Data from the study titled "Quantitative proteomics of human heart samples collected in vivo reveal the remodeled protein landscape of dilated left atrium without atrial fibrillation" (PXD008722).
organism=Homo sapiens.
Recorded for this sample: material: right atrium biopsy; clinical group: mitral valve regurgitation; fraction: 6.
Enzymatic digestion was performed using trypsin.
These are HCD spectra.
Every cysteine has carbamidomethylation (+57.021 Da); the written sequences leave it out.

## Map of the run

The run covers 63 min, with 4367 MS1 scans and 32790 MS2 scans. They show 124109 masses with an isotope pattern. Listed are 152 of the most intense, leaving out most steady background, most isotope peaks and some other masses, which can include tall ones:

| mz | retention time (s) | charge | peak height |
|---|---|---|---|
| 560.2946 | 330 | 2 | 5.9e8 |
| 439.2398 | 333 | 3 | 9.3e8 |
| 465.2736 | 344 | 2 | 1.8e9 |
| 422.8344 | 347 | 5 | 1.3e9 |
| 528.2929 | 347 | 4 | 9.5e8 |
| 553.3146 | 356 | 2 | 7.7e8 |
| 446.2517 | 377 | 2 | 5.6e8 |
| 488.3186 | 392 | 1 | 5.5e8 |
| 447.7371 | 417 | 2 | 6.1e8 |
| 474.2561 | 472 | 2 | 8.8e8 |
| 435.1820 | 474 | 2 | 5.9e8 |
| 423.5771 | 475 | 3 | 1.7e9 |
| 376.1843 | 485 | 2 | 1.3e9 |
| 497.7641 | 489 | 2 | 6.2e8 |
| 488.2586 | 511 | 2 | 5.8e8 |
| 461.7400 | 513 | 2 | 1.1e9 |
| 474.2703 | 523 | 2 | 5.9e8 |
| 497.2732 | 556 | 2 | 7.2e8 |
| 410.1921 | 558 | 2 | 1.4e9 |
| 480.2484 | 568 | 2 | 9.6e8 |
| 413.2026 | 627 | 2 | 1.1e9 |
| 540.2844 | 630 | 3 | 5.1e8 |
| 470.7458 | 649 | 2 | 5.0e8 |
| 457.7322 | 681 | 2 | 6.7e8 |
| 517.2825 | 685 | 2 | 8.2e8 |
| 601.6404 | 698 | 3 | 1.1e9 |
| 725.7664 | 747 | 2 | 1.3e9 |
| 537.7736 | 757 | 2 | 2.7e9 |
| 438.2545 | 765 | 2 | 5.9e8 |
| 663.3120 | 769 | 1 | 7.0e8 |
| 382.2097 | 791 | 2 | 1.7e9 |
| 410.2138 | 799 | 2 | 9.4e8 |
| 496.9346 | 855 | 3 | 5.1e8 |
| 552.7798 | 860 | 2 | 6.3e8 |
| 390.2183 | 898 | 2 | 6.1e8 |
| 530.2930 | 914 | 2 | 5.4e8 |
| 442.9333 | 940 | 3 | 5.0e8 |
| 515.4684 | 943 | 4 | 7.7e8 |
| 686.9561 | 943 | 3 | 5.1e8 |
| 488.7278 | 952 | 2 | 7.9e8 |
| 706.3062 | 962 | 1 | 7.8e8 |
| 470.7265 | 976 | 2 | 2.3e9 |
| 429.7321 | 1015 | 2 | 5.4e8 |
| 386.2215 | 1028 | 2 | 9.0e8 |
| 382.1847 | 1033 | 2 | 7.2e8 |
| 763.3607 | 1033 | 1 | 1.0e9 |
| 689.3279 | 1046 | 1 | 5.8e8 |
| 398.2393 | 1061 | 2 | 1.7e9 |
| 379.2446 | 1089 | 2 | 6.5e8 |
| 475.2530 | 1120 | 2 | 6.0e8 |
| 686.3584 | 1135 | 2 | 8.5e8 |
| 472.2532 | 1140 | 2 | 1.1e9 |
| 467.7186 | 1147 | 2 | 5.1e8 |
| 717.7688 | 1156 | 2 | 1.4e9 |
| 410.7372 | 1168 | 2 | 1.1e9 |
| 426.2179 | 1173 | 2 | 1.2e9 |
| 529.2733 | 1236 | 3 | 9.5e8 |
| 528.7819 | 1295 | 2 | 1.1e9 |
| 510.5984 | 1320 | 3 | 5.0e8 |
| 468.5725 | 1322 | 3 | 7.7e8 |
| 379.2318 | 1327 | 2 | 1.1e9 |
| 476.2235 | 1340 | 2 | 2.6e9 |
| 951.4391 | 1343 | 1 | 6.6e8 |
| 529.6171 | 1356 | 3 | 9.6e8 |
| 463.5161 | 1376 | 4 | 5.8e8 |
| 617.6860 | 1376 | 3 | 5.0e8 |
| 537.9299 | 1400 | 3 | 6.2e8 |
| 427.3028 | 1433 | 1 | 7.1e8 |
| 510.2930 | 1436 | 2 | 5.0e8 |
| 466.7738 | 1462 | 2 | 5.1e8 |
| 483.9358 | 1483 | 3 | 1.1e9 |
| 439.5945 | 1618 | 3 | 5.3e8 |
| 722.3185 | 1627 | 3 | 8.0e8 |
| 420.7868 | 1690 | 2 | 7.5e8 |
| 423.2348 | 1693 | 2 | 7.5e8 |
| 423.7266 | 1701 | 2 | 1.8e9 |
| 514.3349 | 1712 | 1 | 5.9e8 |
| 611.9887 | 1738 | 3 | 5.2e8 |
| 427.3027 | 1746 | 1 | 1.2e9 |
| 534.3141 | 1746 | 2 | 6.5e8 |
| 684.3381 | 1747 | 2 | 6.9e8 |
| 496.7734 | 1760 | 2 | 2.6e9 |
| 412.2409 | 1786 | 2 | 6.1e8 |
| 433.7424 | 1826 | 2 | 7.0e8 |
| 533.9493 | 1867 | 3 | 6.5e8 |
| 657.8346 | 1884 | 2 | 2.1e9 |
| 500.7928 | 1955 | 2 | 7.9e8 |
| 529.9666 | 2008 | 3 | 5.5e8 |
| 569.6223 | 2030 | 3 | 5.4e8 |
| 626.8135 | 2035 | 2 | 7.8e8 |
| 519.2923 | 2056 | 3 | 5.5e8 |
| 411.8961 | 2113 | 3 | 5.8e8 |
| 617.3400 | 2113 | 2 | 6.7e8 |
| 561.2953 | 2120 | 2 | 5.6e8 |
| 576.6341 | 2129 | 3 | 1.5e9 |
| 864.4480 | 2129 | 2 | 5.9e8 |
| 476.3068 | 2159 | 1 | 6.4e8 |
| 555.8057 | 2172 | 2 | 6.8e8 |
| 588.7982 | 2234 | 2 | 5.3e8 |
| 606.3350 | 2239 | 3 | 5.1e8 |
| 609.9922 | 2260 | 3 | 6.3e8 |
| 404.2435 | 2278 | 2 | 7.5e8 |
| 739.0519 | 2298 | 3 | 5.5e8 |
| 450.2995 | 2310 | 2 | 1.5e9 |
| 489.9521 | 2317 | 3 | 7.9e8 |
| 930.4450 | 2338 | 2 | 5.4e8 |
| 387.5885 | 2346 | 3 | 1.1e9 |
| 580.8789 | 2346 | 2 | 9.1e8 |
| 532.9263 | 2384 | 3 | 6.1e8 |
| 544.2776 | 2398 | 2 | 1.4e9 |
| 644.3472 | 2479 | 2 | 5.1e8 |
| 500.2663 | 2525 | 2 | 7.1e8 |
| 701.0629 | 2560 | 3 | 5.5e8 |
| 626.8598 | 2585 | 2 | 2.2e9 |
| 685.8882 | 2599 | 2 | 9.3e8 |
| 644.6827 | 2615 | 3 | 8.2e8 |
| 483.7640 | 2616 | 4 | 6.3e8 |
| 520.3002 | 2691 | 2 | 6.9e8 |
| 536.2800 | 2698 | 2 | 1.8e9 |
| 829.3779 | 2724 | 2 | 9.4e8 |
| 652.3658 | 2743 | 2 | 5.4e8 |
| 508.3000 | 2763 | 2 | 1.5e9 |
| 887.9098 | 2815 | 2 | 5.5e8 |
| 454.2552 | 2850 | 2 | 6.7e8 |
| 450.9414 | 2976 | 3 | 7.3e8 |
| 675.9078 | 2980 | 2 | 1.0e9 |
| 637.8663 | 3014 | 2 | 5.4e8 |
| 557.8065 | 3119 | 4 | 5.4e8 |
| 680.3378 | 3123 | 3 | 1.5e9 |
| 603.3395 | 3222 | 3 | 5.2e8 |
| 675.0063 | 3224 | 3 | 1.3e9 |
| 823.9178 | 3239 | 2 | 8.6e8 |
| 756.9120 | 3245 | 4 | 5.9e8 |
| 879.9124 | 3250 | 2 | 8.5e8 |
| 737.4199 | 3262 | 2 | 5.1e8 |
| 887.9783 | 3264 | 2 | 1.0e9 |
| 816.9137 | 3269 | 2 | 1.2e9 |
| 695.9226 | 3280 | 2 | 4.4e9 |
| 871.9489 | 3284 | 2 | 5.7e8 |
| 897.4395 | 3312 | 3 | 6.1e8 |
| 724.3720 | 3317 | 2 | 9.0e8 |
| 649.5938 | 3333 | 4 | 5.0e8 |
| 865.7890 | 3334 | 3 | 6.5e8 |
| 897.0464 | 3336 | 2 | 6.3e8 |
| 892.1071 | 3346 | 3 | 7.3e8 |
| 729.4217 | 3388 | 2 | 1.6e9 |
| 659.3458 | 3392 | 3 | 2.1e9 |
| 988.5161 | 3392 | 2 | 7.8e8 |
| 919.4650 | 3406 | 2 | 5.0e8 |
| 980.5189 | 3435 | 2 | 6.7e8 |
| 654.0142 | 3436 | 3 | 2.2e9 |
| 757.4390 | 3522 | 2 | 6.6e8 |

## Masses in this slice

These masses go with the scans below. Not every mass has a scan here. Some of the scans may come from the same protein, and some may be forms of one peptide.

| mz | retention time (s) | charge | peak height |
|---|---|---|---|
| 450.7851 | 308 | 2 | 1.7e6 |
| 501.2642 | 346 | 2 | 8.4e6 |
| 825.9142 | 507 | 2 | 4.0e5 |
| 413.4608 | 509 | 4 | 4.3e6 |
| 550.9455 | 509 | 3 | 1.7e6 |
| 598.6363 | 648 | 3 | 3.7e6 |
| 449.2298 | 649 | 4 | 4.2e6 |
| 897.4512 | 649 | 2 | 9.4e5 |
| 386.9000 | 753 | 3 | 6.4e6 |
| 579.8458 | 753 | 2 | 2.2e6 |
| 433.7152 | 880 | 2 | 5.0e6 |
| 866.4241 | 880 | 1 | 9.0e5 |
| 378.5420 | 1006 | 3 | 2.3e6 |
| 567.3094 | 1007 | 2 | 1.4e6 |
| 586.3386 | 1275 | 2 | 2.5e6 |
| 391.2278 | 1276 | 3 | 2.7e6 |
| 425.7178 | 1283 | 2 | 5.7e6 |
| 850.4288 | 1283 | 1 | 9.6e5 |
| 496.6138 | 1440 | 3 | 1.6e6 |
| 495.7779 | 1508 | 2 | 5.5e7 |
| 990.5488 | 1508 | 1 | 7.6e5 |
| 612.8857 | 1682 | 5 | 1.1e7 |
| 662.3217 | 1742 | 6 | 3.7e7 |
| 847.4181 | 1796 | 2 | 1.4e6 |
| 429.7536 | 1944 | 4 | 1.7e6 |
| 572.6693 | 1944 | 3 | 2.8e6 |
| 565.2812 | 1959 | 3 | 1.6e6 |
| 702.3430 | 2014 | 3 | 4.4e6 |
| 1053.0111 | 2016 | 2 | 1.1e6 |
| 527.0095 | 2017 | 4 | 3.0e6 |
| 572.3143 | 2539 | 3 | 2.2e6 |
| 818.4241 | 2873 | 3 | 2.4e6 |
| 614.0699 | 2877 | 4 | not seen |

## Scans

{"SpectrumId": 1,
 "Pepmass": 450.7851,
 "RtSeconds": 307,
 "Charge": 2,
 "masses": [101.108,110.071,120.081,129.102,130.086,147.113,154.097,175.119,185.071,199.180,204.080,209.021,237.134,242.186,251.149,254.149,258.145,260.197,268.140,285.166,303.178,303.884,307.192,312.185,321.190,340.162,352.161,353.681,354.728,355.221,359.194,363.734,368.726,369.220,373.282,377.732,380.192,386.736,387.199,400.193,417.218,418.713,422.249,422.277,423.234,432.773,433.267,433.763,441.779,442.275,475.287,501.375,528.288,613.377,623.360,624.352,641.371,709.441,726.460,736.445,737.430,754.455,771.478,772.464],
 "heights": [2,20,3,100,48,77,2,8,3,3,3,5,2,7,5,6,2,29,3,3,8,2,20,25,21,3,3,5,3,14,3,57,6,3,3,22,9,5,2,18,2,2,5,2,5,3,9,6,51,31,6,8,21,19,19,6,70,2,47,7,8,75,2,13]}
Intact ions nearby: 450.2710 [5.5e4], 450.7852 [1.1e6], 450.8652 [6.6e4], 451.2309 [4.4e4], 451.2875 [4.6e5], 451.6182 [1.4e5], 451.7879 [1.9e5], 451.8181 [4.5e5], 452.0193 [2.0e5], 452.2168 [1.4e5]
Assigned peaks: [(101.108, "imm(K)"), (129.102, "y1-H2O"), (130.086, "y1-NH3"), (147.113, "y1"), (242.186, "y2-H2O"), (260.197, "y2"), (268.140, "b2-NH3"), (285.166, "b2"), (312.185, "b5-H2O 2+"), (321.190, "b5 2+"), (368.726, "b6-H2O 2+"), (369.220, "b6-NH3 2+"), (373.282, "y3"), (377.732, "b6 2+"), (400.193, "b3"), (441.779, "prec-H2O 2+"), (442.275, "prec-NH3 2+"), (501.375, "y4"), (528.288, "b4"), (613.377, "a5"), (623.360, "b5-H2O"), (641.371, "b5"), (726.460, "a6"), (736.445, "b6-H2O"), (737.430, "b6-NH3"), (754.455, "b6")]
Best candidate: QRDKLIK, confident
From: NADH dehydrogenase [ubiquinone] iron-sulfur protein 5 (NDUFS5, O43920)

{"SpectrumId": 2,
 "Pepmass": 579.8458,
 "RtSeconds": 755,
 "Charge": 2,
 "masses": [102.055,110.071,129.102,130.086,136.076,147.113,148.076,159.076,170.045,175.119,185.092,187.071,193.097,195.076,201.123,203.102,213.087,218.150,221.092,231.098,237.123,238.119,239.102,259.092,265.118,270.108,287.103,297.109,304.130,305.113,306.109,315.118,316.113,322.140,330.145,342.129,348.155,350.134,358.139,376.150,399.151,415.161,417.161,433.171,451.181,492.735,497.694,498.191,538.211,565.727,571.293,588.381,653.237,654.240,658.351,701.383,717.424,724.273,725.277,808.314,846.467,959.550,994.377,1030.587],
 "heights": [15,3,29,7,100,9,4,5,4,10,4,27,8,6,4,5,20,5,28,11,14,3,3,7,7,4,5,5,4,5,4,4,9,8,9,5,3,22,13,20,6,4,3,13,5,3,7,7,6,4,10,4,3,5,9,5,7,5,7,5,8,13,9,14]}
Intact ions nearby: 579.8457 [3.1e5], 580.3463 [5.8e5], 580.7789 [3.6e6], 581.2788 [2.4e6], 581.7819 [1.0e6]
Assigned peaks: [(102.055, "imm(E)"), (175.119, "y1"), (588.381, "y5"), (717.424, "y6"), (846.467, "y7"), (959.550, "y8"), (1030.587, "y9")]
Best candidate: KALEELATKR, fairly confident
From: Tubulin polymerization-promoting protein family member 3 (TPPP3, Q9BW30)

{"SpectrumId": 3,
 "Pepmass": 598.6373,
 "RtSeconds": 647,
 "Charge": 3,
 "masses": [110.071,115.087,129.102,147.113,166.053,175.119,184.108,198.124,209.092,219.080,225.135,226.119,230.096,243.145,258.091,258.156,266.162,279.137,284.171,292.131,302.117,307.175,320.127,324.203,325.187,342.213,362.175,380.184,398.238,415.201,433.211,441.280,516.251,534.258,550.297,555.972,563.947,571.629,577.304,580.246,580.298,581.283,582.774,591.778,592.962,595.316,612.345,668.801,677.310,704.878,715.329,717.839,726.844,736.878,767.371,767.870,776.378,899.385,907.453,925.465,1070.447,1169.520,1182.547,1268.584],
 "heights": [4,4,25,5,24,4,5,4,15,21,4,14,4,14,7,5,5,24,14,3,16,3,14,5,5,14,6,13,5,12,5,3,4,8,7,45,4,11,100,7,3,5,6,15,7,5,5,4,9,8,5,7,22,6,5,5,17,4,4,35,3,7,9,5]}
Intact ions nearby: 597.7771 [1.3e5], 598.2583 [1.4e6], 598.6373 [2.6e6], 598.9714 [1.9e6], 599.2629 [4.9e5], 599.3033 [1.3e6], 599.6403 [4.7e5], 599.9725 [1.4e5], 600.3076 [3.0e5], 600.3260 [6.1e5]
Assigned peaks: [(110.071, "imm(H)"), (129.102, "y1-H2O"), (147.113, "y1"), (225.135, "b2-H2O"), (226.119, "b2-NH3"), (243.145, "b2"), (266.162, "y2-H2O"), (284.171, "y2"), (324.203, "b3-H2O"), (325.187, "b3-NH3"), (342.213, "b3"), (441.280, "b4"), (582.774, "y9-H2O 2+"), (591.778, "y9 2+"), (592.962, "prec-NH3 3+"), (595.316, "b6-NH3"), (612.345, "b6"), (668.801, "y11-NH3 2+"), (677.310, "y11 2+"), (715.329, "y5"), (717.839, "y12-H2O 2+"), (726.844, "y12 2+"), (767.371, "y13-H2O 2+"), (767.870, "y13-NH3 2+"), (776.378, "y13 2+"), (907.453, "y7-H2O"), (925.465, "y7"), (1182.547, "y9")]
Best candidate: NKVVGNPCPICRDHK, confident
From: Small ribosomal subunit protein mS40 (MRPS18B, Q9Y676)

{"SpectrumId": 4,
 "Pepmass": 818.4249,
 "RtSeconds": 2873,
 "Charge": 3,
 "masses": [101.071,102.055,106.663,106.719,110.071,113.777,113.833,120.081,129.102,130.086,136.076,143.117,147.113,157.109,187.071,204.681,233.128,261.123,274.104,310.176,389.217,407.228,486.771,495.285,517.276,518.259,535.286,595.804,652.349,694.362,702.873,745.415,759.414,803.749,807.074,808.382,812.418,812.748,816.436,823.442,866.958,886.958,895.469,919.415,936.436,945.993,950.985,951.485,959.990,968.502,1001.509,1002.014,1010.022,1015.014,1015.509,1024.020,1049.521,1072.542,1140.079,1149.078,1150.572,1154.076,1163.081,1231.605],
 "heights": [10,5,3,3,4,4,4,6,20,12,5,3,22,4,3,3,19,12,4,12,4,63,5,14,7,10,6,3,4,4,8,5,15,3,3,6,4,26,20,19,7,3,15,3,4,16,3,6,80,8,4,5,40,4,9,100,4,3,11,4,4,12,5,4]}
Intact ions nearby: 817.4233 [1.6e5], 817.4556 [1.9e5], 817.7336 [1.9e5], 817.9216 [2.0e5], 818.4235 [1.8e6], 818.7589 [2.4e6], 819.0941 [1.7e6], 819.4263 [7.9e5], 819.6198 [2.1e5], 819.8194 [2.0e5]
Assigned peaks: [(101.071, "imm(Q)"), (102.055, "imm(E)"), (120.081, "imm(F)"), (129.102, "y1-H2O"), (130.086, "y1-NH3"), (136.076, "imm(Y)"), (147.113, "y1"), (187.071, "internal GE"), (233.128, "internal PY-CO"), (261.123, "internal PY"), (274.104, "internal SGE"), (310.176, "y2"), (389.217, "y3-H2O"), (407.228, "y3"), (486.771, "b8 2+"), (517.276, "y4-H2O"), (518.259, "y4-NH3"), (535.286, "y4"), (595.804, "b9 2+"), (652.349, "b10 2+"), (694.362, "b11-NH3 2+"), (702.873, "b11 2+"), (759.414, "b12 2+"), (808.382, "y7"), (812.418, "prec-H2O 3+"), (812.748, "prec-NH3 3+"), (816.436, "b7"), (823.442, "b13 2+"), (866.958, "b14 2+"), (886.958, "b15-NH3 2+"), (895.469, "b15 2+"), (919.415, "y8-NH3"), (936.436, "y8"), (950.985, "b16-H2O 2+"), (951.485, "b16-NH3 2+"), (959.990, "b16 2+"), (1015.014, "b17-H2O 2+"), (1015.509, "b17-NH3 2+"), (1024.020, "b17 2+"), (1049.521, "y9"), (1072.542, "b18 2+"), (1140.079, "y19-H2O 2+"), (1149.078, "y19 2+"), (1150.572, "y10"), (1154.076, "b19 2+")]
Best candidate: RFGLNIDRW(diox)LTIQSGEQPYK, fairly confident
From: NADH dehydrogenase [ubiquinone] iron-sulfur protein 5 (NDUFS5, O43920)

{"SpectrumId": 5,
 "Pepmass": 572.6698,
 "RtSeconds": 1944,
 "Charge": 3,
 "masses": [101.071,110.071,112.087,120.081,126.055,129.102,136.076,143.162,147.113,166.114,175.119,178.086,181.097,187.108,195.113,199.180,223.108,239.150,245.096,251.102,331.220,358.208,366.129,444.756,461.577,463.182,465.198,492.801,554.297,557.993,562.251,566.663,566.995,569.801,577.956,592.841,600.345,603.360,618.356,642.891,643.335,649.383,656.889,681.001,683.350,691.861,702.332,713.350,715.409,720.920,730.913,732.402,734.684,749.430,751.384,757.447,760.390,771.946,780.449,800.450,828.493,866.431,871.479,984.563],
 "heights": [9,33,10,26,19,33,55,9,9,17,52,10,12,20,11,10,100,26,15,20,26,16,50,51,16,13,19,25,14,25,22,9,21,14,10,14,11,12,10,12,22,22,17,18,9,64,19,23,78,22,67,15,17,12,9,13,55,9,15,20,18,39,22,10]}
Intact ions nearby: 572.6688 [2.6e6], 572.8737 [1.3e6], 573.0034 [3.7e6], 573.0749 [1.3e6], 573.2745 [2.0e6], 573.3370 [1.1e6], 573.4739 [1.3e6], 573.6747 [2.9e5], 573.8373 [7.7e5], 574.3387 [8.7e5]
Assigned peaks: [(101.071, "imm(Q)"), (112.087, "imm(R-NH3)"), (120.081, "b2-NH3 2+"), (136.076, "imm(Y)"), (175.119, "y1"), (239.150, "b2-NH3"), (358.208, "y6 2+"), (444.756, "b7 2+"), (492.801, "y8 2+"), (566.663, "prec-H2O 3+"), (566.995, "prec-NH3 3+"), (592.841, "y10 2+"), (600.345, "b10 2+"), (603.360, "b5"), (618.356, "y5"), (649.383, "y11 2+"), (656.889, "b11 2+"), (715.409, "y6"), (720.920, "b12 2+"), (730.913, "y12 2+"), (732.402, "b6"), (800.450, "y13-NH3 2+"), (828.493, "y7"), (871.479, "b7-NH3"), (984.563, "b8-NH3")]
Best candidate: VRYLAERIPTLQTR, confident
From: Troponin I, slow skeletal muscle (TNNI1, P19237)

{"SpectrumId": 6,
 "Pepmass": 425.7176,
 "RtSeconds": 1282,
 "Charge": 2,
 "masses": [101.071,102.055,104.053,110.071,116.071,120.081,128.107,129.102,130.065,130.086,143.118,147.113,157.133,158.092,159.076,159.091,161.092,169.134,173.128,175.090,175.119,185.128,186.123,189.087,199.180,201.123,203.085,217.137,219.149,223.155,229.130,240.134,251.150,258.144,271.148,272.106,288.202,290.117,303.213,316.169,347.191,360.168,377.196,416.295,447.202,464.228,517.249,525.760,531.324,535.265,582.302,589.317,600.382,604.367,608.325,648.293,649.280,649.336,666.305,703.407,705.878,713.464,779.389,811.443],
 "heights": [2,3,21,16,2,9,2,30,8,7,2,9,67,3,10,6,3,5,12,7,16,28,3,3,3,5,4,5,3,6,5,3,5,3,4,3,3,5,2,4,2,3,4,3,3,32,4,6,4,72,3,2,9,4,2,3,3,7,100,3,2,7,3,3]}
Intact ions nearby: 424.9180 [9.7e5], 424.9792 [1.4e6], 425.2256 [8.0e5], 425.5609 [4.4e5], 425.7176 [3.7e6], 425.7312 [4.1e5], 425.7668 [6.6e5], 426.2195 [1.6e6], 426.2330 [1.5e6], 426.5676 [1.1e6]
Assigned peaks: [(104.053, "imm(M)"), (157.133, "a2"), (158.092, "y1-NH3"), (159.076, "internal AS"), (175.090, "internal MA-CO"), (175.119, "y1"), (185.128, "b2"), (203.085, "internal MA"), (229.130, "y2-NH3"), (272.106, "internal MAS-H2O"), (290.117, "internal MAS"), (316.169, "b3"), (360.168, "y3-NH3"), (377.196, "y3"), (447.202, "y4-NH3"), (464.228, "y4"), (535.265, "y5"), (648.293, "y6-H2O"), (649.280, "y6-NH3"), (666.305, "y6"), (779.389, "y7")]
Best candidate: ALMASMAR, confident
From: Melanoma-associated antigen D2 (MAGED2, Q9UNF1)

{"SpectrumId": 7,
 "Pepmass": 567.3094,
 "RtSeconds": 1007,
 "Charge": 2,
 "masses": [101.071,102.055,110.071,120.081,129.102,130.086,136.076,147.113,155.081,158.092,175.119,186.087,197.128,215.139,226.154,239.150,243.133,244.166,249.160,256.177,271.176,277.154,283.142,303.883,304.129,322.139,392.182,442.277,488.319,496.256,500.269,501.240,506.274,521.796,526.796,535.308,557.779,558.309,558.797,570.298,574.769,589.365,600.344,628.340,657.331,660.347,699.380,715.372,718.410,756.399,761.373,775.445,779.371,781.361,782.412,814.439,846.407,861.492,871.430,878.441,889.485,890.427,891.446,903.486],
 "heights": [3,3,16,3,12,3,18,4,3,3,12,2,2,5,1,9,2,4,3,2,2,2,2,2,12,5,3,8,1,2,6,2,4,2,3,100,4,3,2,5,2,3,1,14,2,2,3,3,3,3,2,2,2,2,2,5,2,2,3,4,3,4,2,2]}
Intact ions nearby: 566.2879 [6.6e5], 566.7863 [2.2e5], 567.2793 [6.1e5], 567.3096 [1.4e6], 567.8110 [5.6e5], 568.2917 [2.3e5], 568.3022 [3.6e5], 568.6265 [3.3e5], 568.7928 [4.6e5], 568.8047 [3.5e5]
Assigned peaks: [(158.092, "y1-NH3"), (175.119, "y1"), (239.150, "b2-NH3"), (256.177, "b2"), (271.176, "y2-NH3"), (442.277, "b4"), (506.274, "y4"), (535.308, "prec-CH4SO 2+"), (558.797, "prec-NH3 2+"), (600.344, "a6"), (628.340, "b6"), (699.380, "b7"), (715.372, "y7-CH4SO"), (779.371, "y7"), (782.412, "b8-CH4SO"), (814.439, "y8-CH4SO"), (846.407, "b8"), (878.441, "y8")]
Best candidate: VRVSADAM(ox)LR, confident
From: Troponin I, slow skeletal muscle (TNNI1, P19237)

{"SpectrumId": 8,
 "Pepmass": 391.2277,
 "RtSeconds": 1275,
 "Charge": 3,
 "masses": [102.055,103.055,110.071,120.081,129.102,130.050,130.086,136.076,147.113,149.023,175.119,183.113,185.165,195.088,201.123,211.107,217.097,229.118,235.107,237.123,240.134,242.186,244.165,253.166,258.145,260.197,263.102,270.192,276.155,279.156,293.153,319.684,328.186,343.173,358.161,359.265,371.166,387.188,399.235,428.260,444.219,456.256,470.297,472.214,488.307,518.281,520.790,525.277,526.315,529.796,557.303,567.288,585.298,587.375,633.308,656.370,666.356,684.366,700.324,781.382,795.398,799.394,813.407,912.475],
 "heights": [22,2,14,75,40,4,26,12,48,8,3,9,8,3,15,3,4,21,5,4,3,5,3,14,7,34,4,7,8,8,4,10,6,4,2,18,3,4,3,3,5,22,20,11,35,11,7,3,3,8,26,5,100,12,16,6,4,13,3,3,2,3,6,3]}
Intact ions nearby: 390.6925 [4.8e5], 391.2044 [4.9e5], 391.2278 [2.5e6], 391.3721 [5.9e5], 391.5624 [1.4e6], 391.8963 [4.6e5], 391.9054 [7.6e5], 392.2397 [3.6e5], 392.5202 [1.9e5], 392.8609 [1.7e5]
Assigned peaks: [(102.055, "imm(E)"), (129.102, "y1-H2O"), (130.086, "y1-NH3"), (147.113, "y1"), (201.123, "internal Q(deam)V-CO"), (229.118, "internal Q(deam)V"), (242.186, "y2-H2O"), (253.166, "b2-NH3"), (260.197, "y2"), (270.192, "b2"), (293.153, "b5 2+"), (328.186, "internal VEV"), (343.173, "internal REG"), (358.161, "internal Q(deam)VE"), (359.265, "y3"), (399.235, "b3"), (428.260, "a4"), (456.256, "b4"), (470.297, "y4-H2O"), (472.214, "internal REGQ(deam)"), (488.307, "y4"), (520.790, "y9-H2O 2+"), (529.796, "y9 2+"), (557.303, "a5"), (567.288, "b5-H2O"), (585.298, "b5"), (587.375, "y5"), (656.370, "a6"), (666.356, "b6-H2O"), (684.366, "b6"), (795.398, "b7-H2O"), (813.407, "b7"), (912.475, "b8")]
Best candidate: IREGQ(deam)VEVLK, confident
From: Caveolae-associated protein 1 (CAVIN1, Q6NZI2)

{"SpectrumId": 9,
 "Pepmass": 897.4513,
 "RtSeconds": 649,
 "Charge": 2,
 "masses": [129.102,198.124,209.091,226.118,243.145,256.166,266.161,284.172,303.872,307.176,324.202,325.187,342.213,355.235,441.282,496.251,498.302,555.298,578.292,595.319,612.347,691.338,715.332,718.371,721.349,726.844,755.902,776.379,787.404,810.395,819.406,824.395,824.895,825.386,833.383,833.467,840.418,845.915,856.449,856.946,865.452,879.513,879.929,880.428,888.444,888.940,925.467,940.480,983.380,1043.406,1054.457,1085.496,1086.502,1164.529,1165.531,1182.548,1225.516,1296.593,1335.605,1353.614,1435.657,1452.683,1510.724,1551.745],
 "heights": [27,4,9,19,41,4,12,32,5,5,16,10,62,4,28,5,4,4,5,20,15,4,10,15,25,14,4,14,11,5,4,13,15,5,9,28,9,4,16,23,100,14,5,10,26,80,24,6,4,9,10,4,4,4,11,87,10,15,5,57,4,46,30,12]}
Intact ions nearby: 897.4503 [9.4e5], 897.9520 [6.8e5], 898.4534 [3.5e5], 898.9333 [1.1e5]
The same neutral mass as scan 3, in a different charge state and at about the same time. Shared peaks include scan 3's b4, b6, y2, y5, y7, y9, y12 2+ and y13 2+.
Assigned peaks: [(129.102, "y1-H2O"), (226.118, "b2-NH3"), (243.145, "b2"), (256.166, "internal VVG"), (266.161, "y2-H2O"), (284.172, "y2"), (324.202, "b3-H2O"), (325.187, "b3-NH3"), (342.213, "b3"), (441.282, "b4"), (498.302, "b5"), (555.298, "y4"), (595.319, "b6-NH3"), (612.347, "b6"), (715.332, "y5"), (726.844, "y12 2+"), (776.379, "y13 2+"), (824.395, "b14 2+"), (824.895, "b14 2+ isotope"), (840.418, "y14 2+"), (888.444, "prec-H2O 2+"), (888.940, "prec-NH3 2+"), (925.467, "y7"), (1085.496, "y8"), (1086.502, "y8 isotope"), (1164.529, "y9-H2O"), (1165.531, "y9-NH3"), (1182.548, "y9"), (1296.593, "y10"), (1335.605, "y11-H2O"), (1353.614, "y11"), (1435.657, "y12-NH3"), (1452.683, "y12"), (1510.724, "b13"), (1551.745, "y13")]
Best candidate: NKVVGNPCPICRDHK, confident
From: Small ribosomal subunit protein mS40 (MRPS18B, Q9Y676)

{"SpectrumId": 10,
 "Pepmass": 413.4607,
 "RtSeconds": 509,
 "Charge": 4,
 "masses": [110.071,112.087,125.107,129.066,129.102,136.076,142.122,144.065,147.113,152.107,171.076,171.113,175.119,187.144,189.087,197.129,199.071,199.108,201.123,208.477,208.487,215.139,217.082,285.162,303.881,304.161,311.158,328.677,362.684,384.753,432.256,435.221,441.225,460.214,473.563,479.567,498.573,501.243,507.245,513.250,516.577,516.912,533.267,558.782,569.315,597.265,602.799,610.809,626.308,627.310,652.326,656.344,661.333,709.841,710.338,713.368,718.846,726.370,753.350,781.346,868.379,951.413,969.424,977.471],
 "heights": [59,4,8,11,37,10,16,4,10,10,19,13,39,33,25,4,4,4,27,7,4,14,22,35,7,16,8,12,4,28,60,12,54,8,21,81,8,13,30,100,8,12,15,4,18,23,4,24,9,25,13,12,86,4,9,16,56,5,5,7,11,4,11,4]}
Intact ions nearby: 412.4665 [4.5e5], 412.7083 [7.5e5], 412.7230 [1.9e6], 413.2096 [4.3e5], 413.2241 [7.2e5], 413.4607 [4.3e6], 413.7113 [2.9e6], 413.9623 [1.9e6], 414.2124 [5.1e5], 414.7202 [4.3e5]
Assigned peaks: [(110.071, "imm(H)"), (112.087, "imm(R-NH3)"), (136.076, "imm(Y)"), (171.076, "internal TS-H2O"), (175.119, "y1"), (187.144, "a2"), (189.087, "internal TS"), (197.129, "b2-H2O"), (199.071, "internal TD-H2O"), (215.139, "b2"), (217.082, "internal TD"), (285.162, "y4 2+"), (304.161, "y2"), (328.677, "y5 2+"), (432.256, "y3"), (441.225, "y11 3+"), (460.214, "internal DTSR"), (479.567, "y12 3+"), (513.250, "y13 3+"), (558.782, "y9-NH3 2+"), (569.315, "y4"), (610.809, "y10 2+"), (652.326, "y11-H2O 2+"), (656.344, "y5"), (661.333, "y11 2+"), (709.841, "y12-H2O 2+"), (710.338, "y12-NH3 2+"), (713.368, "y6"), (718.846, "y12 2+"), (977.471, "y8")]
Best candidate: LTDTSRYTGSHKER, confident
From: Tubulin polymerization-promoting protein family member 3 (TPPP3, Q9BW30)

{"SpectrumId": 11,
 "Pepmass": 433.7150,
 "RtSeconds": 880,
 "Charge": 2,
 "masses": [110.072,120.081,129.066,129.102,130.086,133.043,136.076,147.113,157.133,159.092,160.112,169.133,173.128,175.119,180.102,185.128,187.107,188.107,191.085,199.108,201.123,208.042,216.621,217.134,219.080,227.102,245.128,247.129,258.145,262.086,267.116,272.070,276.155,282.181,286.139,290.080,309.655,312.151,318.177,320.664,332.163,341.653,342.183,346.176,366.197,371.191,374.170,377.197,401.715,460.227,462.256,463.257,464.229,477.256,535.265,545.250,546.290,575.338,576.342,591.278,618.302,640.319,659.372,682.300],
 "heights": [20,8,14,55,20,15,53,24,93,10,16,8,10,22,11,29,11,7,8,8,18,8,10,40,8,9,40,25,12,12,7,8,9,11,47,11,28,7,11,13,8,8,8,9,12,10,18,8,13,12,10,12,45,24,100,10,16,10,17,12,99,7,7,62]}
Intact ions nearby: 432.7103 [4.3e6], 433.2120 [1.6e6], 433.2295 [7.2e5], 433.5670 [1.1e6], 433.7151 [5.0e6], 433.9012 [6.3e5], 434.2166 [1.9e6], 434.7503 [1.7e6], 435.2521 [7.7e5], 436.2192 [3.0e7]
Relative to scan 6, this peptide measures about 15.99 Da heavier. The peaks in common include scan 6's b2, y1, y3, y4 and y5. Shifted by that mass: scan 6's b3 to 332.163, y6 to 682.300.
Assigned peaks: [(157.133, "a2"), (175.119, "y1"), (185.128, "b2"), (309.655, "y6-CH4SO 2+"), (332.163, "b3"), (341.653, "y6 2+"), (377.197, "y3"), (401.715, "prec-CH4SO 2+"), (464.229, "y4"), (535.265, "y5"), (618.302, "y6-CH4SO"), (682.300, "y6")]
Best candidate: ALM(ox)ASMAR, confident
From: Melanoma-associated antigen D2 (MAGED2, Q9UNF1)

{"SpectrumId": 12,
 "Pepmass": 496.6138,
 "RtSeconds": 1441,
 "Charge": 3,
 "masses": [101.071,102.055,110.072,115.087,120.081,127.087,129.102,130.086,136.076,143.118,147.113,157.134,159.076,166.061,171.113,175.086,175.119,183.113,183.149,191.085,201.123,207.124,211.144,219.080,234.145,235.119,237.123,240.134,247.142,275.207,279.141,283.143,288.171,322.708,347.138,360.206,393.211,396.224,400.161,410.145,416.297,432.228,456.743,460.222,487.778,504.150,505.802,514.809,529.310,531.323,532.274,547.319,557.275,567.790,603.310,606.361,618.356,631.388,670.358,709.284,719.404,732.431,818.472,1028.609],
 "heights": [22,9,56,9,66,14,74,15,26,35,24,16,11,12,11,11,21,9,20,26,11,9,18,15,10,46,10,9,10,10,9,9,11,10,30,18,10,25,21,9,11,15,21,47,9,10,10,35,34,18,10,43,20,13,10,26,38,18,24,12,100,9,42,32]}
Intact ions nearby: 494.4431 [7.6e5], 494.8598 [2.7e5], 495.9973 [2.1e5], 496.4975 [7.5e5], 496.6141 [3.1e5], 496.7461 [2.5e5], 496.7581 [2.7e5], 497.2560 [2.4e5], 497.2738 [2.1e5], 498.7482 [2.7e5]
Assigned peaks: [(101.071, "imm(Q)"), (129.102, "y1-H2O"), (130.086, "y1-NH3"), (147.113, "y1"), (183.113, "internal VT-H2O"), (183.149, "internal IP-CO"), (191.085, "a2"), (201.123, "internal VT"), (211.144, "internal IP"), (219.080, "b2"), (275.207, "y2"), (347.138, "b4"), (360.206, "y7 2+"), (396.224, "b5-CH4SO"), (432.228, "a5"), (460.222, "b5"), (505.802, "y10-H2O 2+"), (514.809, "y10 2+"), (529.310, "y5-H2O"), (547.319, "y5"), (557.275, "b6"), (606.361, "b7-CH4SO"), (618.356, "y6"), (670.358, "b7"), (719.404, "y7"), (818.472, "y8"), (1028.609, "y10")]
Best candidate: M(ox)AGAIPLVTAGSQKK, confident
From: Quinone oxidoreductase PIG3 (TP53I3, Q53FA7)

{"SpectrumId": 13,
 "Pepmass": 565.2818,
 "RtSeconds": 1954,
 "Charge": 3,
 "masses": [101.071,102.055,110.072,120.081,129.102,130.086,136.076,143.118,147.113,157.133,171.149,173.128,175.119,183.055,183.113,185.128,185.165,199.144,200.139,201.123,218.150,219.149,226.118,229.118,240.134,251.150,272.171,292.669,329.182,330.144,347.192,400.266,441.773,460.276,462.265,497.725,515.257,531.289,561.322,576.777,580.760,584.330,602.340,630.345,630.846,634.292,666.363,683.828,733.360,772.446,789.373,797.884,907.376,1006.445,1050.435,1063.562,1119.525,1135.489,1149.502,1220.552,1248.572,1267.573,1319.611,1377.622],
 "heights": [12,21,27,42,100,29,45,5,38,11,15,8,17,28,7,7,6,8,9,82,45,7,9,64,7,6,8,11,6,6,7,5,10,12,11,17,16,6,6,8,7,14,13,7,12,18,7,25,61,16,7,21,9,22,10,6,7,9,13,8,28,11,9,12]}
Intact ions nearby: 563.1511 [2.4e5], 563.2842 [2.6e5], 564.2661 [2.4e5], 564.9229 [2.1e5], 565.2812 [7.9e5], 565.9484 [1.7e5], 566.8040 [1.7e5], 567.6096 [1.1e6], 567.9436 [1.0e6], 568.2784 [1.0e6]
Assigned peaks: [(102.055, "imm(E)"), (129.102, "y1-H2O"), (130.086, "y1-NH3"), (136.076, "imm(Y)"), (147.113, "y1"), (171.149, "internal VV-CO"), (199.144, "internal VV"), (200.139, "y2-H2O"), (201.123, "a2"), (218.150, "y2"), (229.118, "b2"), (329.182, "y3-H2O"), (347.192, "y3"), (460.276, "y4"), (576.777, "y9 2+"), (634.292, "y10 2+"), (683.828, "y11 2+"), (733.360, "y12 2+"), (789.373, "y13-NH3 2+"), (797.884, "y13 2+"), (1119.525, "b9"), (1267.573, "y10")]
Best candidate: VEVVDEERYDIEAK, confident
From: Troponin I, slow skeletal muscle (TNNI1, P19237)

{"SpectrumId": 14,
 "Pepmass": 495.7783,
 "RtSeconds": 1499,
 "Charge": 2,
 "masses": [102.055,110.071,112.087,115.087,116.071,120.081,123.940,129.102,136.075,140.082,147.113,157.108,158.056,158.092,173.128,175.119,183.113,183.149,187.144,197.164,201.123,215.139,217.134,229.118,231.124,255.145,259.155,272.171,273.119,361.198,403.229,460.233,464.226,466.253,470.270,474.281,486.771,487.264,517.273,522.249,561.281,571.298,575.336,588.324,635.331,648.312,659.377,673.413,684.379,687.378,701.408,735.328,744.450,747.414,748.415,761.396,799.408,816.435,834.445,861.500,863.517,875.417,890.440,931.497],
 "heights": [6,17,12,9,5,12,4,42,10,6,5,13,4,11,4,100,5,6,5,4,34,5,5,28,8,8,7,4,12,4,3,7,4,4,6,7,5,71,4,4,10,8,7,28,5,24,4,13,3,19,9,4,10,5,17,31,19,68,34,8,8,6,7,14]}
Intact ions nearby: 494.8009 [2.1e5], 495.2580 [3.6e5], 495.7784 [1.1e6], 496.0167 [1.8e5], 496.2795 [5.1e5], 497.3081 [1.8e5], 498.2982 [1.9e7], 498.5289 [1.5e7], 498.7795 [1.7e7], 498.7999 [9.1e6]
Assigned peaks: [(112.087, "imm(R-NH3)"), (120.081, "imm(F)"), (157.108, "y1-H2O"), (158.092, "y1-NH3"), (175.119, "y1"), (201.123, "internal ID-CO"), (229.118, "internal ID"), (273.119, "y2-NH3"), (361.198, "b3"), (403.229, "y3"), (474.281, "b4"), (486.771, "prec-H2O 2+"), (487.264, "prec-NH3 2+"), (517.273, "y4"), (571.298, "b5-NH3"), (588.324, "b5"), (673.413, "a6"), (684.379, "b6-NH3"), (687.378, "y6"), (701.408, "b6"), (799.408, "b7-NH3"), (816.435, "b7"), (834.445, "y7")]
Best candidate: RFGLNIDR, confident
From: NADH dehydrogenase [ubiquinone] iron-sulfur protein 5 (NDUFS5, O43920)

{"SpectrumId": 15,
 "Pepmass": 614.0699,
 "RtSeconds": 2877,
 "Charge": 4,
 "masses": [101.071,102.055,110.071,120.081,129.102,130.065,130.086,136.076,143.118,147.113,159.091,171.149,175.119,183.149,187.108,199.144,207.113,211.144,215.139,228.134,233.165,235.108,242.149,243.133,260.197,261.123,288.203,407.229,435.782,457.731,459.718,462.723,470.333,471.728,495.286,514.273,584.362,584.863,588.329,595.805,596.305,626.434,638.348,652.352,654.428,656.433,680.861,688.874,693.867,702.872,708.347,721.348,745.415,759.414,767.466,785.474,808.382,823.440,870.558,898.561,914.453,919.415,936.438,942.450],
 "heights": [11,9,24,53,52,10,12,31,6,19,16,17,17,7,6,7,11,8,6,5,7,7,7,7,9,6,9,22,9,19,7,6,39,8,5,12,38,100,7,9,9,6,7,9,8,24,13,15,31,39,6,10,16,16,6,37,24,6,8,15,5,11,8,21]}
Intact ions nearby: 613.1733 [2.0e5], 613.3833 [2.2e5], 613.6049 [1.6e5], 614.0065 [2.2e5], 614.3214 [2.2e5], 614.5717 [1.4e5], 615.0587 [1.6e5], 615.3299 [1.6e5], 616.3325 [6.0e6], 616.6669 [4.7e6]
Assigned peaks: [(101.071, "imm(Q)"), (102.055, "imm(E)"), (120.081, "imm(F)"), (129.102, "y1-H2O"), (130.086, "y1-NH3"), (136.076, "imm(Y)"), (147.113, "y1"), (159.091, "imm(W)"), (407.229, "y3"), (459.718, "y8-H2O 2+"), (588.329, "b5"), (595.805, "b9 2+"), (596.305, "b9 2+ isotope"), (652.352, "b10 2+"), (693.867, "b11-H2O 2+"), (702.872, "b11 2+"), (721.348, "y6"), (759.414, "b12 2+"), (808.382, "y7"), (823.440, "b13 2+"), (919.415, "y8-NH3"), (936.438, "y8")]
Best candidate: RFGLNIDRW(diox)LTIQSGEQPYK, doubtful
From: NADH dehydrogenase [ubiquinone] iron-sulfur protein 5 (NDUFS5, O43920), if the peptide is right

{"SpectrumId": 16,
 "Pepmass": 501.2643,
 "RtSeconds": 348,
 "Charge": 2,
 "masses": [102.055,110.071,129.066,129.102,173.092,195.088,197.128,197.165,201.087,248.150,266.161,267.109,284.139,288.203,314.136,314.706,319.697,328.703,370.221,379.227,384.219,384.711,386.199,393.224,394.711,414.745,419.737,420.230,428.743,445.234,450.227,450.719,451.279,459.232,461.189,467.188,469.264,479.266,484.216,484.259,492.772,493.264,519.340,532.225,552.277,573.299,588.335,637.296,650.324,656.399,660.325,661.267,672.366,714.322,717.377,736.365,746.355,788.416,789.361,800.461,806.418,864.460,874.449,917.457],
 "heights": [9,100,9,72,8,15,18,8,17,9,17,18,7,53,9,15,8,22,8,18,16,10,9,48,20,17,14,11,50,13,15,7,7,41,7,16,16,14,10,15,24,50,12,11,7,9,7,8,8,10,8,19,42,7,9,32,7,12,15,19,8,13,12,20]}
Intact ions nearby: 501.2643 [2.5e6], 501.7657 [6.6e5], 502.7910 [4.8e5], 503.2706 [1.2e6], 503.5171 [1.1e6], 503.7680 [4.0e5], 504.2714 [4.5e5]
Assigned peaks: [(110.071, "imm(H)"), (248.150, "b2-H2O"), (266.161, "b2"), (288.203, "y2"), (386.199, "y3-NH3"), (469.264, "prec-CH4SO 2+"), (573.299, "y5-CH4SO"), (637.296, "y5"), (650.324, "b6-CH4SO"), (672.366, "y6-CH4SO"), (714.322, "b6"), (736.365, "y6"), (800.461, "y7-CH4SO"), (864.460, "y7")]
Best candidate: HKVSM(ox)DLR, confident
From: Troponin I, slow skeletal muscle (TNNI1, P19237)

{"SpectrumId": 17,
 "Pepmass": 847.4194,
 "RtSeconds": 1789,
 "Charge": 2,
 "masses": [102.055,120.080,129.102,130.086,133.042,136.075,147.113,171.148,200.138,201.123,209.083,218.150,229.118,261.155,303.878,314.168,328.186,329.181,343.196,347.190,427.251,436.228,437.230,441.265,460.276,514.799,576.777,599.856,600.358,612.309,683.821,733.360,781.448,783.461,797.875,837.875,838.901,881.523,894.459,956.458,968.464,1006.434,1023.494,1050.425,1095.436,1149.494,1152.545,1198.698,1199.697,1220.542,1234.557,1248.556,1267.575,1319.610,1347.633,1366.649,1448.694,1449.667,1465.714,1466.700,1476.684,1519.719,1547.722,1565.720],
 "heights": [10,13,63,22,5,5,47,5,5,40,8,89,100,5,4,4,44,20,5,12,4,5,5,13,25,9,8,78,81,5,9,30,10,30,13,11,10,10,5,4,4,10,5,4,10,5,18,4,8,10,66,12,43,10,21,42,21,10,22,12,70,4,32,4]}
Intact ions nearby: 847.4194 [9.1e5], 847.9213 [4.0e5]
The same neutral mass as scan 13, at another charge, but 3 min earlier. Recurring here: that scan's y2, y3, y4, y9 2+, y10, y11 2+, y12 2+ and y13 2+.
Assigned peaks: [(102.055, "imm(E)"), (129.102, "y1-H2O"), (130.086, "y1-NH3"), (136.075, "imm(Y)"), (147.113, "y1"), (200.138, "y2-H2O"), (201.123, "a2"), (218.150, "y2"), (229.118, "b2"), (314.168, "internal VVD"), (328.186, "b3"), (329.181, "y3-H2O"), (347.190, "y3"), (427.251, "b4"), (460.276, "y4"), (576.777, "y9 2+"), (683.821, "y11 2+"), (733.360, "y12 2+"), (797.875, "y13 2+"), (838.901, "prec-NH3 2+"), (894.459, "y7"), (956.458, "b8"), (1023.494, "y8"), (1152.545, "y9"), (1234.557, "b10"), (1267.575, "y10"), (1347.633, "b11"), (1366.649, "y11"), (1448.694, "y12-NH3"), (1465.714, "y12"), (1476.684, "b12"), (1519.719, "a13"), (1547.722, "b13")]
Best candidate: VEVVDEERYDIEAK, confident
From: Troponin I, slow skeletal muscle (TNNI1, P19237)

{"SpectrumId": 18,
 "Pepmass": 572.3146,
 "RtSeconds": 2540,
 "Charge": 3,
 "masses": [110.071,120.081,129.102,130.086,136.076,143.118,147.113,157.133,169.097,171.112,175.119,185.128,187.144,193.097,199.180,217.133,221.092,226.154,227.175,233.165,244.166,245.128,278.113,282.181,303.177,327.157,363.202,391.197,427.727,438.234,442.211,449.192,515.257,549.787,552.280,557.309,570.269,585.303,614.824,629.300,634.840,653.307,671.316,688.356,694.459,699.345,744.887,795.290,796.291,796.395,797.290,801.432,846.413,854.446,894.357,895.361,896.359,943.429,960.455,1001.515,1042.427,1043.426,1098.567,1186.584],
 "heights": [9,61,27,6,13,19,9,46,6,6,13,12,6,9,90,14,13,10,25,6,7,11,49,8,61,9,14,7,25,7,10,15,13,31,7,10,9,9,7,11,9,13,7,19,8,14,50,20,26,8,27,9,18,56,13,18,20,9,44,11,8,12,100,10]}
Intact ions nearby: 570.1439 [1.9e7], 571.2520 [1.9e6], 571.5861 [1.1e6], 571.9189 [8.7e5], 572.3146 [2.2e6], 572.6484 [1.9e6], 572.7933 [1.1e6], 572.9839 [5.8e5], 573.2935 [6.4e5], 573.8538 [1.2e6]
Assigned peaks: [(120.081, "imm(F)"), (136.076, "imm(Y)"), (143.118, "internal IG-CO"), (171.112, "internal IG"), (175.119, "y1"), (193.097, "internal GY-CO"), (199.180, "a2"), (217.133, "internal PF-CO"), (221.092, "internal GY"), (226.154, "internal PK"), (227.175, "b2"), (245.128, "internal PF"), (278.113, "internal GYG"), (303.177, "y2"), (391.197, "internal IGYG"), (427.727, "y7 2+"), (515.257, "y4"), (549.787, "y9 2+"), (552.280, "internal PKNPD"), (629.300, "y5"), (634.840, "y11 2+"), (744.887, "y13 2+"), (854.446, "y7"), (1001.515, "y8"), (1098.567, "y9")]
Best candidate: IIGYGLPFPKNPDQR, confident
From: DnaJ homolog subfamily B member 4 (DNAJB4, Q9UDY4)

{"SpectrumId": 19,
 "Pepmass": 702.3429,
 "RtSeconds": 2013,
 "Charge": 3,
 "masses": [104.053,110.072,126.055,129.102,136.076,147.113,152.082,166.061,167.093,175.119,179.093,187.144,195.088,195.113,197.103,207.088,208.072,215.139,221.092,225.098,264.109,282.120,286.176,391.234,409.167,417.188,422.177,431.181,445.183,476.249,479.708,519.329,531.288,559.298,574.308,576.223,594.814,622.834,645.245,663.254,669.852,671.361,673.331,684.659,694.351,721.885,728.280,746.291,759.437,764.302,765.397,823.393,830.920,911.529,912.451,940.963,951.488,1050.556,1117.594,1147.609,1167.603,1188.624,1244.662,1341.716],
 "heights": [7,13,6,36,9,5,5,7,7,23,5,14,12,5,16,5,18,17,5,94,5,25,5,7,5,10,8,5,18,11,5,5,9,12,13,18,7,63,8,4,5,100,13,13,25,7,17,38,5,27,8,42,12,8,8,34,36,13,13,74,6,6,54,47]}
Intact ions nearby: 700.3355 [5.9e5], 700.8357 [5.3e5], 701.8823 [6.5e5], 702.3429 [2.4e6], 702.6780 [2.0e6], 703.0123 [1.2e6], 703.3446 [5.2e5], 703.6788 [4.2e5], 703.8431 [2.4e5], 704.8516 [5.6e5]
Assigned peaks: [(104.053, "imm(M)"), (110.072, "imm(H)"), (136.076, "imm(Y)"), (167.093, "internal HG-CO"), (175.119, "y1"), (195.088, "internal HG"), (195.113, "internal PP"), (197.103, "a2"), (207.088, "b2-H2O"), (221.092, "internal GY"), (225.098, "b2"), (264.109, "b3-H2O"), (282.120, "b3"), (391.234, "internal PPPV"), (417.188, "a4"), (422.177, "b8-H2O 2+"), (431.181, "b8 2+"), (445.183, "b4"), (476.249, "y7 2+"), (479.708, "b9 2+"), (519.329, "internal PPPVK"), (531.288, "y4"), (574.308, "y9 2+"), (576.223, "b5"), (622.834, "y10 2+"), (645.245, "b6-H2O"), (663.254, "b6"), (671.361, "y11 2+"), (673.331, "y17 3+"), (694.351, "y5"), (721.885, "y12 2+"), (746.291, "b7-H2O"), (764.302, "b7"), (765.397, "y13 2+"), (823.393, "y6"), (830.920, "y14 2+"), (912.451, "y15 2+"), (940.963, "y16 2+"), (951.488, "y7"), (1050.556, "y8"), (1147.609, "y9"), (1244.662, "y10"), (1341.716, "y11")]
Best candidate: SHGYMSTPPPVKEYLQDR, confident
From: Protein FAM210A (FAM210A, Q96ND0)

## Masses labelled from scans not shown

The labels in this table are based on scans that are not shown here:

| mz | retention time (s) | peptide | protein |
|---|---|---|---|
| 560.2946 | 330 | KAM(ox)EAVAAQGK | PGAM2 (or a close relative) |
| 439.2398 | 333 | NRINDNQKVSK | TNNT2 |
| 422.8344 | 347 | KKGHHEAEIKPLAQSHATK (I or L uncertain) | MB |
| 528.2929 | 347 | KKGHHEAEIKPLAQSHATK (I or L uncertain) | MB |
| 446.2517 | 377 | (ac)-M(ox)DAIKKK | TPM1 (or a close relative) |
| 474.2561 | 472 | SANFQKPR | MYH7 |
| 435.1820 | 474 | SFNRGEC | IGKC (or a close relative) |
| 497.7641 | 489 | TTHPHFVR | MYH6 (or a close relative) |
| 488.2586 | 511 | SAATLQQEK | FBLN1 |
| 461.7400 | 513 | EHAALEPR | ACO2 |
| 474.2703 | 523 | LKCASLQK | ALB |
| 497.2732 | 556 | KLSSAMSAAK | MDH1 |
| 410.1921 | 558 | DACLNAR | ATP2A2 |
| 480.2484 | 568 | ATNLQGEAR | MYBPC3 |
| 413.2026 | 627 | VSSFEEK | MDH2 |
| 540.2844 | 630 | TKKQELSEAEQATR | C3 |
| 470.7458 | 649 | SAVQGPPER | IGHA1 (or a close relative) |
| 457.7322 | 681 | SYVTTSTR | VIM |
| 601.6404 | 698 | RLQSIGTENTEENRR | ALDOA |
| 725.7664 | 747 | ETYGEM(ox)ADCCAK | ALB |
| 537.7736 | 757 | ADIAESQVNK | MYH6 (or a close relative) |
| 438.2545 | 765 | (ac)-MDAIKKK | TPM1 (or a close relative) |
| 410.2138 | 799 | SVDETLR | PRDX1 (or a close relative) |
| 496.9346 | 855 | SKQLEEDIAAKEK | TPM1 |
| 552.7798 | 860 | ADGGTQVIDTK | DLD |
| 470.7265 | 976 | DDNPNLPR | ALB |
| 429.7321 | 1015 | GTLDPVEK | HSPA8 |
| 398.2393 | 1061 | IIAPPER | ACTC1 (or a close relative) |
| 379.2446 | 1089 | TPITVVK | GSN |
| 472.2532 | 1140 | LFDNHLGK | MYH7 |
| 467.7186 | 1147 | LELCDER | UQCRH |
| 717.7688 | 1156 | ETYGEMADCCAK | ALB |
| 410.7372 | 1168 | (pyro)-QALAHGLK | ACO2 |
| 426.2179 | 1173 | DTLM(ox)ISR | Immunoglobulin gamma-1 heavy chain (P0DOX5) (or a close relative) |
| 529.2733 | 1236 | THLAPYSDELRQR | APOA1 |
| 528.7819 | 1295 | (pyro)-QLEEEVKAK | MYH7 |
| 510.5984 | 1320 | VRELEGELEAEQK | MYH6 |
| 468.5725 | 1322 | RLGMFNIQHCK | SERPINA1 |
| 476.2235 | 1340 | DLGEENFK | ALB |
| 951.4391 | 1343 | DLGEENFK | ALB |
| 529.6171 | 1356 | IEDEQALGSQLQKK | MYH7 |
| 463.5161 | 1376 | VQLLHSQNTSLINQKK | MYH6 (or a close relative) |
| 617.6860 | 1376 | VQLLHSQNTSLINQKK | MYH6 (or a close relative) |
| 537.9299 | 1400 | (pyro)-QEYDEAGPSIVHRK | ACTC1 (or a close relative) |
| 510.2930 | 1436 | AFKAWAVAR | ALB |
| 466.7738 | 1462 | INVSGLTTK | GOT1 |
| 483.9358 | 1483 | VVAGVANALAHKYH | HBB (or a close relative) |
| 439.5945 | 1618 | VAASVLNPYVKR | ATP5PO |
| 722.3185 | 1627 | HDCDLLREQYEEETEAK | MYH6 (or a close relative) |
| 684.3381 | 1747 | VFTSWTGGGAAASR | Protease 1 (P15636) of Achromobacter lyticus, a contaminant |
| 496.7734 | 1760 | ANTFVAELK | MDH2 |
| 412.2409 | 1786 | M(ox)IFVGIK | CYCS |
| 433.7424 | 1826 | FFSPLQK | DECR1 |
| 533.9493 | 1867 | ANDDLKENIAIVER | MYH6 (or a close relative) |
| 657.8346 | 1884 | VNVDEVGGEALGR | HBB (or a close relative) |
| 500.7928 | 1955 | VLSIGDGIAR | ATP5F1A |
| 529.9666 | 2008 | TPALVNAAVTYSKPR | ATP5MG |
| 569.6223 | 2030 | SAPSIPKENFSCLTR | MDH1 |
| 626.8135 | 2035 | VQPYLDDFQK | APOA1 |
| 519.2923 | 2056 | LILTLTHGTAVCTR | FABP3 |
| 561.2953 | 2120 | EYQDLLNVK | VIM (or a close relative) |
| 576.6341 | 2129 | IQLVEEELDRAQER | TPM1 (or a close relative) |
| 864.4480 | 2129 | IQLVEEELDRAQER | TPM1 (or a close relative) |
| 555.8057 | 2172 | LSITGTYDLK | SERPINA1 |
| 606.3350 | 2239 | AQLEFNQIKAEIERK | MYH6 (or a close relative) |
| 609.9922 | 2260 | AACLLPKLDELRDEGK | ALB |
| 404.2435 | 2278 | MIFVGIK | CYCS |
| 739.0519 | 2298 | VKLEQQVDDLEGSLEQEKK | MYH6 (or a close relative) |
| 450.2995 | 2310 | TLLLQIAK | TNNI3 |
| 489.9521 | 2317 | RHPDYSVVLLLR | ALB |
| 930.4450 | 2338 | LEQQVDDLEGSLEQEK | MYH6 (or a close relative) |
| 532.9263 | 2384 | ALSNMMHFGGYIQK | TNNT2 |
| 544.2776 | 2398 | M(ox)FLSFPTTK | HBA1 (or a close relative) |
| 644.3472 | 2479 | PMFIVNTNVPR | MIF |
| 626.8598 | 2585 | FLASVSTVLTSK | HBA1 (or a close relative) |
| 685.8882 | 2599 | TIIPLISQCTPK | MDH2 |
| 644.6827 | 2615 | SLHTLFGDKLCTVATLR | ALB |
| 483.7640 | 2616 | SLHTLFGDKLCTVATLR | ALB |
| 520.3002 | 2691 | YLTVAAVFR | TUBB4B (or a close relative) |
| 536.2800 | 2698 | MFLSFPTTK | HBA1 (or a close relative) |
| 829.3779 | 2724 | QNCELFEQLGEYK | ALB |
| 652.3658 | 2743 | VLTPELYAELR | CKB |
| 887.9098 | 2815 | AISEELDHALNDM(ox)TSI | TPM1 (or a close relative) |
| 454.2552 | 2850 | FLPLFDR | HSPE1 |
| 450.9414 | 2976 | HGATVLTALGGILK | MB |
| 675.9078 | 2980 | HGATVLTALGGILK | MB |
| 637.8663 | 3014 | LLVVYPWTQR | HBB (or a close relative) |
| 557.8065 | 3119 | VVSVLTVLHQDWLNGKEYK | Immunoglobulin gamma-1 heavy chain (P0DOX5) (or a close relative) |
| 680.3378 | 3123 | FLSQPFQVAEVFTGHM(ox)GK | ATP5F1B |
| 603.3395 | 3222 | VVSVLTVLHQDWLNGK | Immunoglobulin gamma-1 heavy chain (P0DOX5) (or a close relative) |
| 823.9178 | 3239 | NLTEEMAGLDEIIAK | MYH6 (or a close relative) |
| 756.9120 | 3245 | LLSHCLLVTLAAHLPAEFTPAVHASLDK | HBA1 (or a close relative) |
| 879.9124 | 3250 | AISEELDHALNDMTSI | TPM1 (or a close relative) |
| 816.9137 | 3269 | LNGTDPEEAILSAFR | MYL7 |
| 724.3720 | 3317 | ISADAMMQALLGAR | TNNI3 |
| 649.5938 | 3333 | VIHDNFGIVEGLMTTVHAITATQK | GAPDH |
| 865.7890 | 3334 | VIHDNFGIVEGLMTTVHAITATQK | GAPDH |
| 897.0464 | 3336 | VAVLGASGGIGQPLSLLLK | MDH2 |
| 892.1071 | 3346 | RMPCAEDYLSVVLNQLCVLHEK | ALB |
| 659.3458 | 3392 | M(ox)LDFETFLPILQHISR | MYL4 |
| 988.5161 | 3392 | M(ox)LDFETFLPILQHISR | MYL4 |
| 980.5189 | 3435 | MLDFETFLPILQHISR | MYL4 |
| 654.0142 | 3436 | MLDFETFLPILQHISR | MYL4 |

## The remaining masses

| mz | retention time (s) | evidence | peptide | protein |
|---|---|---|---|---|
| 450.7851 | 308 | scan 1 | QRDKLIK | NDUFS5 |
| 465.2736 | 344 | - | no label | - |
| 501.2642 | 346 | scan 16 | HKVSM(ox)DLR | TNNI1 |
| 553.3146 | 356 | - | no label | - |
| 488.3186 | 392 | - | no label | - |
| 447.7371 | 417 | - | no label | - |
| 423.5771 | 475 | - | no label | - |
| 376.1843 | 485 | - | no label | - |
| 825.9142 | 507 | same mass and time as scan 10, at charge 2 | LTDTSRYTGSHKER | TPPP3 |
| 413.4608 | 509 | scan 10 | LTDTSRYTGSHKER | TPPP3 |
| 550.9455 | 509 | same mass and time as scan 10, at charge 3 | LTDTSRYTGSHKER | TPPP3 |
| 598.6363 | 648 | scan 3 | NKVVGNPCPICRDHK | MRPS18B |
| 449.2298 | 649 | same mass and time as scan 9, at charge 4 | NKVVGNPCPICRDHK | MRPS18B |
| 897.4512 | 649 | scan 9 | NKVVGNPCPICRDHK | MRPS18B |
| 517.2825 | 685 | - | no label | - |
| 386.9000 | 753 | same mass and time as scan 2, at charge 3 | KALEELATKR | TPPP3 |
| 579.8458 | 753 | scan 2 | KALEELATKR | TPPP3 |
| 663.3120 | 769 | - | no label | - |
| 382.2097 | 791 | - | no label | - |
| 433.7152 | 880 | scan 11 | ALM(ox)ASMAR | MAGED2 |
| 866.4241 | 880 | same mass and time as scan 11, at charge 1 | ALM(ox)ASMAR | MAGED2 |
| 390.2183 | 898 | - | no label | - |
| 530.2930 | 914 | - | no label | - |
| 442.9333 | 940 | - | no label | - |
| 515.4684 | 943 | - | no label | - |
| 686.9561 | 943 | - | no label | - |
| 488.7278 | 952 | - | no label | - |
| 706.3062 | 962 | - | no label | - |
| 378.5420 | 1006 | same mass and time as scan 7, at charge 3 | VRVSADAM(ox)LR | TNNI1 |
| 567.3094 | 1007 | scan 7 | VRVSADAM(ox)LR | TNNI1 |
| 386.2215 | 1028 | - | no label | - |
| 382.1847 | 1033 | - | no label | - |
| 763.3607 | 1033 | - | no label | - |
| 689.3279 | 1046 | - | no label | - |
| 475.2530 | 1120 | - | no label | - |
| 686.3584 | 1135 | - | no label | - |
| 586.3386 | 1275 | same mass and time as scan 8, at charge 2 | IREGQ(deam)VEVLK | CAVIN1 |
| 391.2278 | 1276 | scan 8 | IREGQ(deam)VEVLK | CAVIN1 |
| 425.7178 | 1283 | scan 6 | ALMASMAR | MAGED2 |
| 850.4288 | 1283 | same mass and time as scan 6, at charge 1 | ALMASMAR | MAGED2 |
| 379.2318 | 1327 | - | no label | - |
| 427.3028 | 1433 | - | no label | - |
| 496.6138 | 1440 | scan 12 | M(ox)AGAIPLVTAGSQKK | TP53I3 |
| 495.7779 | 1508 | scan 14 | RFGLNIDR | NDUFS5 |
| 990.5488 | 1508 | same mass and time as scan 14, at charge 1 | RFGLNIDR | NDUFS5 |
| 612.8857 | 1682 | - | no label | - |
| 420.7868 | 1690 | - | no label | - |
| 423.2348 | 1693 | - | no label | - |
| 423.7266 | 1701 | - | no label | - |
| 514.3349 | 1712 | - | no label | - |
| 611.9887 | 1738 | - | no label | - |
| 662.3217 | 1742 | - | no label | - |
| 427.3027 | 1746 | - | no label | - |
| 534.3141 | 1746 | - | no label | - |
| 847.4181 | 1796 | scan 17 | VEVVDEERYDIEAK | TNNI1 |
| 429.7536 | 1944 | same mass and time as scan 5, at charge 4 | VRYLAERIPTLQTR | TNNI1 |
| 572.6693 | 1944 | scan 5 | VRYLAERIPTLQTR | TNNI1 |
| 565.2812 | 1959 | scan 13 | VEVVDEERYDIEAK | TNNI1 |
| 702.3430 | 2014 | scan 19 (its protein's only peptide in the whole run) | SHGYMSTPPPVKEYLQDR | FAM210A (rests on one peptide) |
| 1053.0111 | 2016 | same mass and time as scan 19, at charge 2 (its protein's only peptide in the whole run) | SHGYMSTPPPVKEYLQDR | FAM210A (rests on one peptide) |
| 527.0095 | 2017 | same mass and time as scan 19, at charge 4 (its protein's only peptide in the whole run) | SHGYMSTPPPVKEYLQDR | FAM210A (rests on one peptide) |
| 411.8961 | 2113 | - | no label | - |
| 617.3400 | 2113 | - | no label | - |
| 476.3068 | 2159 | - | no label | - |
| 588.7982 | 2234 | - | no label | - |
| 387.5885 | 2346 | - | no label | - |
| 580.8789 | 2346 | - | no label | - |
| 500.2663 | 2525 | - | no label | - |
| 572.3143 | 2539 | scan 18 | IIGYGLPFPKNPDQR | DNAJB4 |
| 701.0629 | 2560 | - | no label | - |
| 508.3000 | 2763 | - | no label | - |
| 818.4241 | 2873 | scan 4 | RFGLNIDRW(diox)LTIQSGEQPYK | NDUFS5 |
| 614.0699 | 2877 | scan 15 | RFGLNIDRW(diox)LTIQSGEQPYK (only a guess) | NDUFS5, if the peptide is right |
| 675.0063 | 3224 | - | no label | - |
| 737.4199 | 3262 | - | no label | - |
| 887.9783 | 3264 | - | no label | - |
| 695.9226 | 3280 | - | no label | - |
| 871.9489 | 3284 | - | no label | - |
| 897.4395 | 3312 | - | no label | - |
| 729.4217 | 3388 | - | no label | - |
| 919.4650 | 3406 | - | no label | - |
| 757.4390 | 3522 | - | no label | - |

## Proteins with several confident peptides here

- Scans 1, 4 and 14: 3 peptides of NADH dehydrogenase [ubiquinone] iron-sulfur protein 5 (NDUFS5, O43920). These scans cover residues 9-28 and 82-88 of its 106 residues. Scan 15 may belong here too.
- Scans 2 and 10: 2 peptides of Tubulin polymerization-promoting protein family member 3 (TPPP3, Q9BW30). These scans cover residues 77-86 and 125-138 of its 176 residues.
- Scans 5, 7, 13, 16 and 17: 4 peptides of Troponin I, slow skeletal muscle (TNNI1, P19237). These scans cover residues 42-55, 73-86, 116-125 and 132-139 of its 187 residues.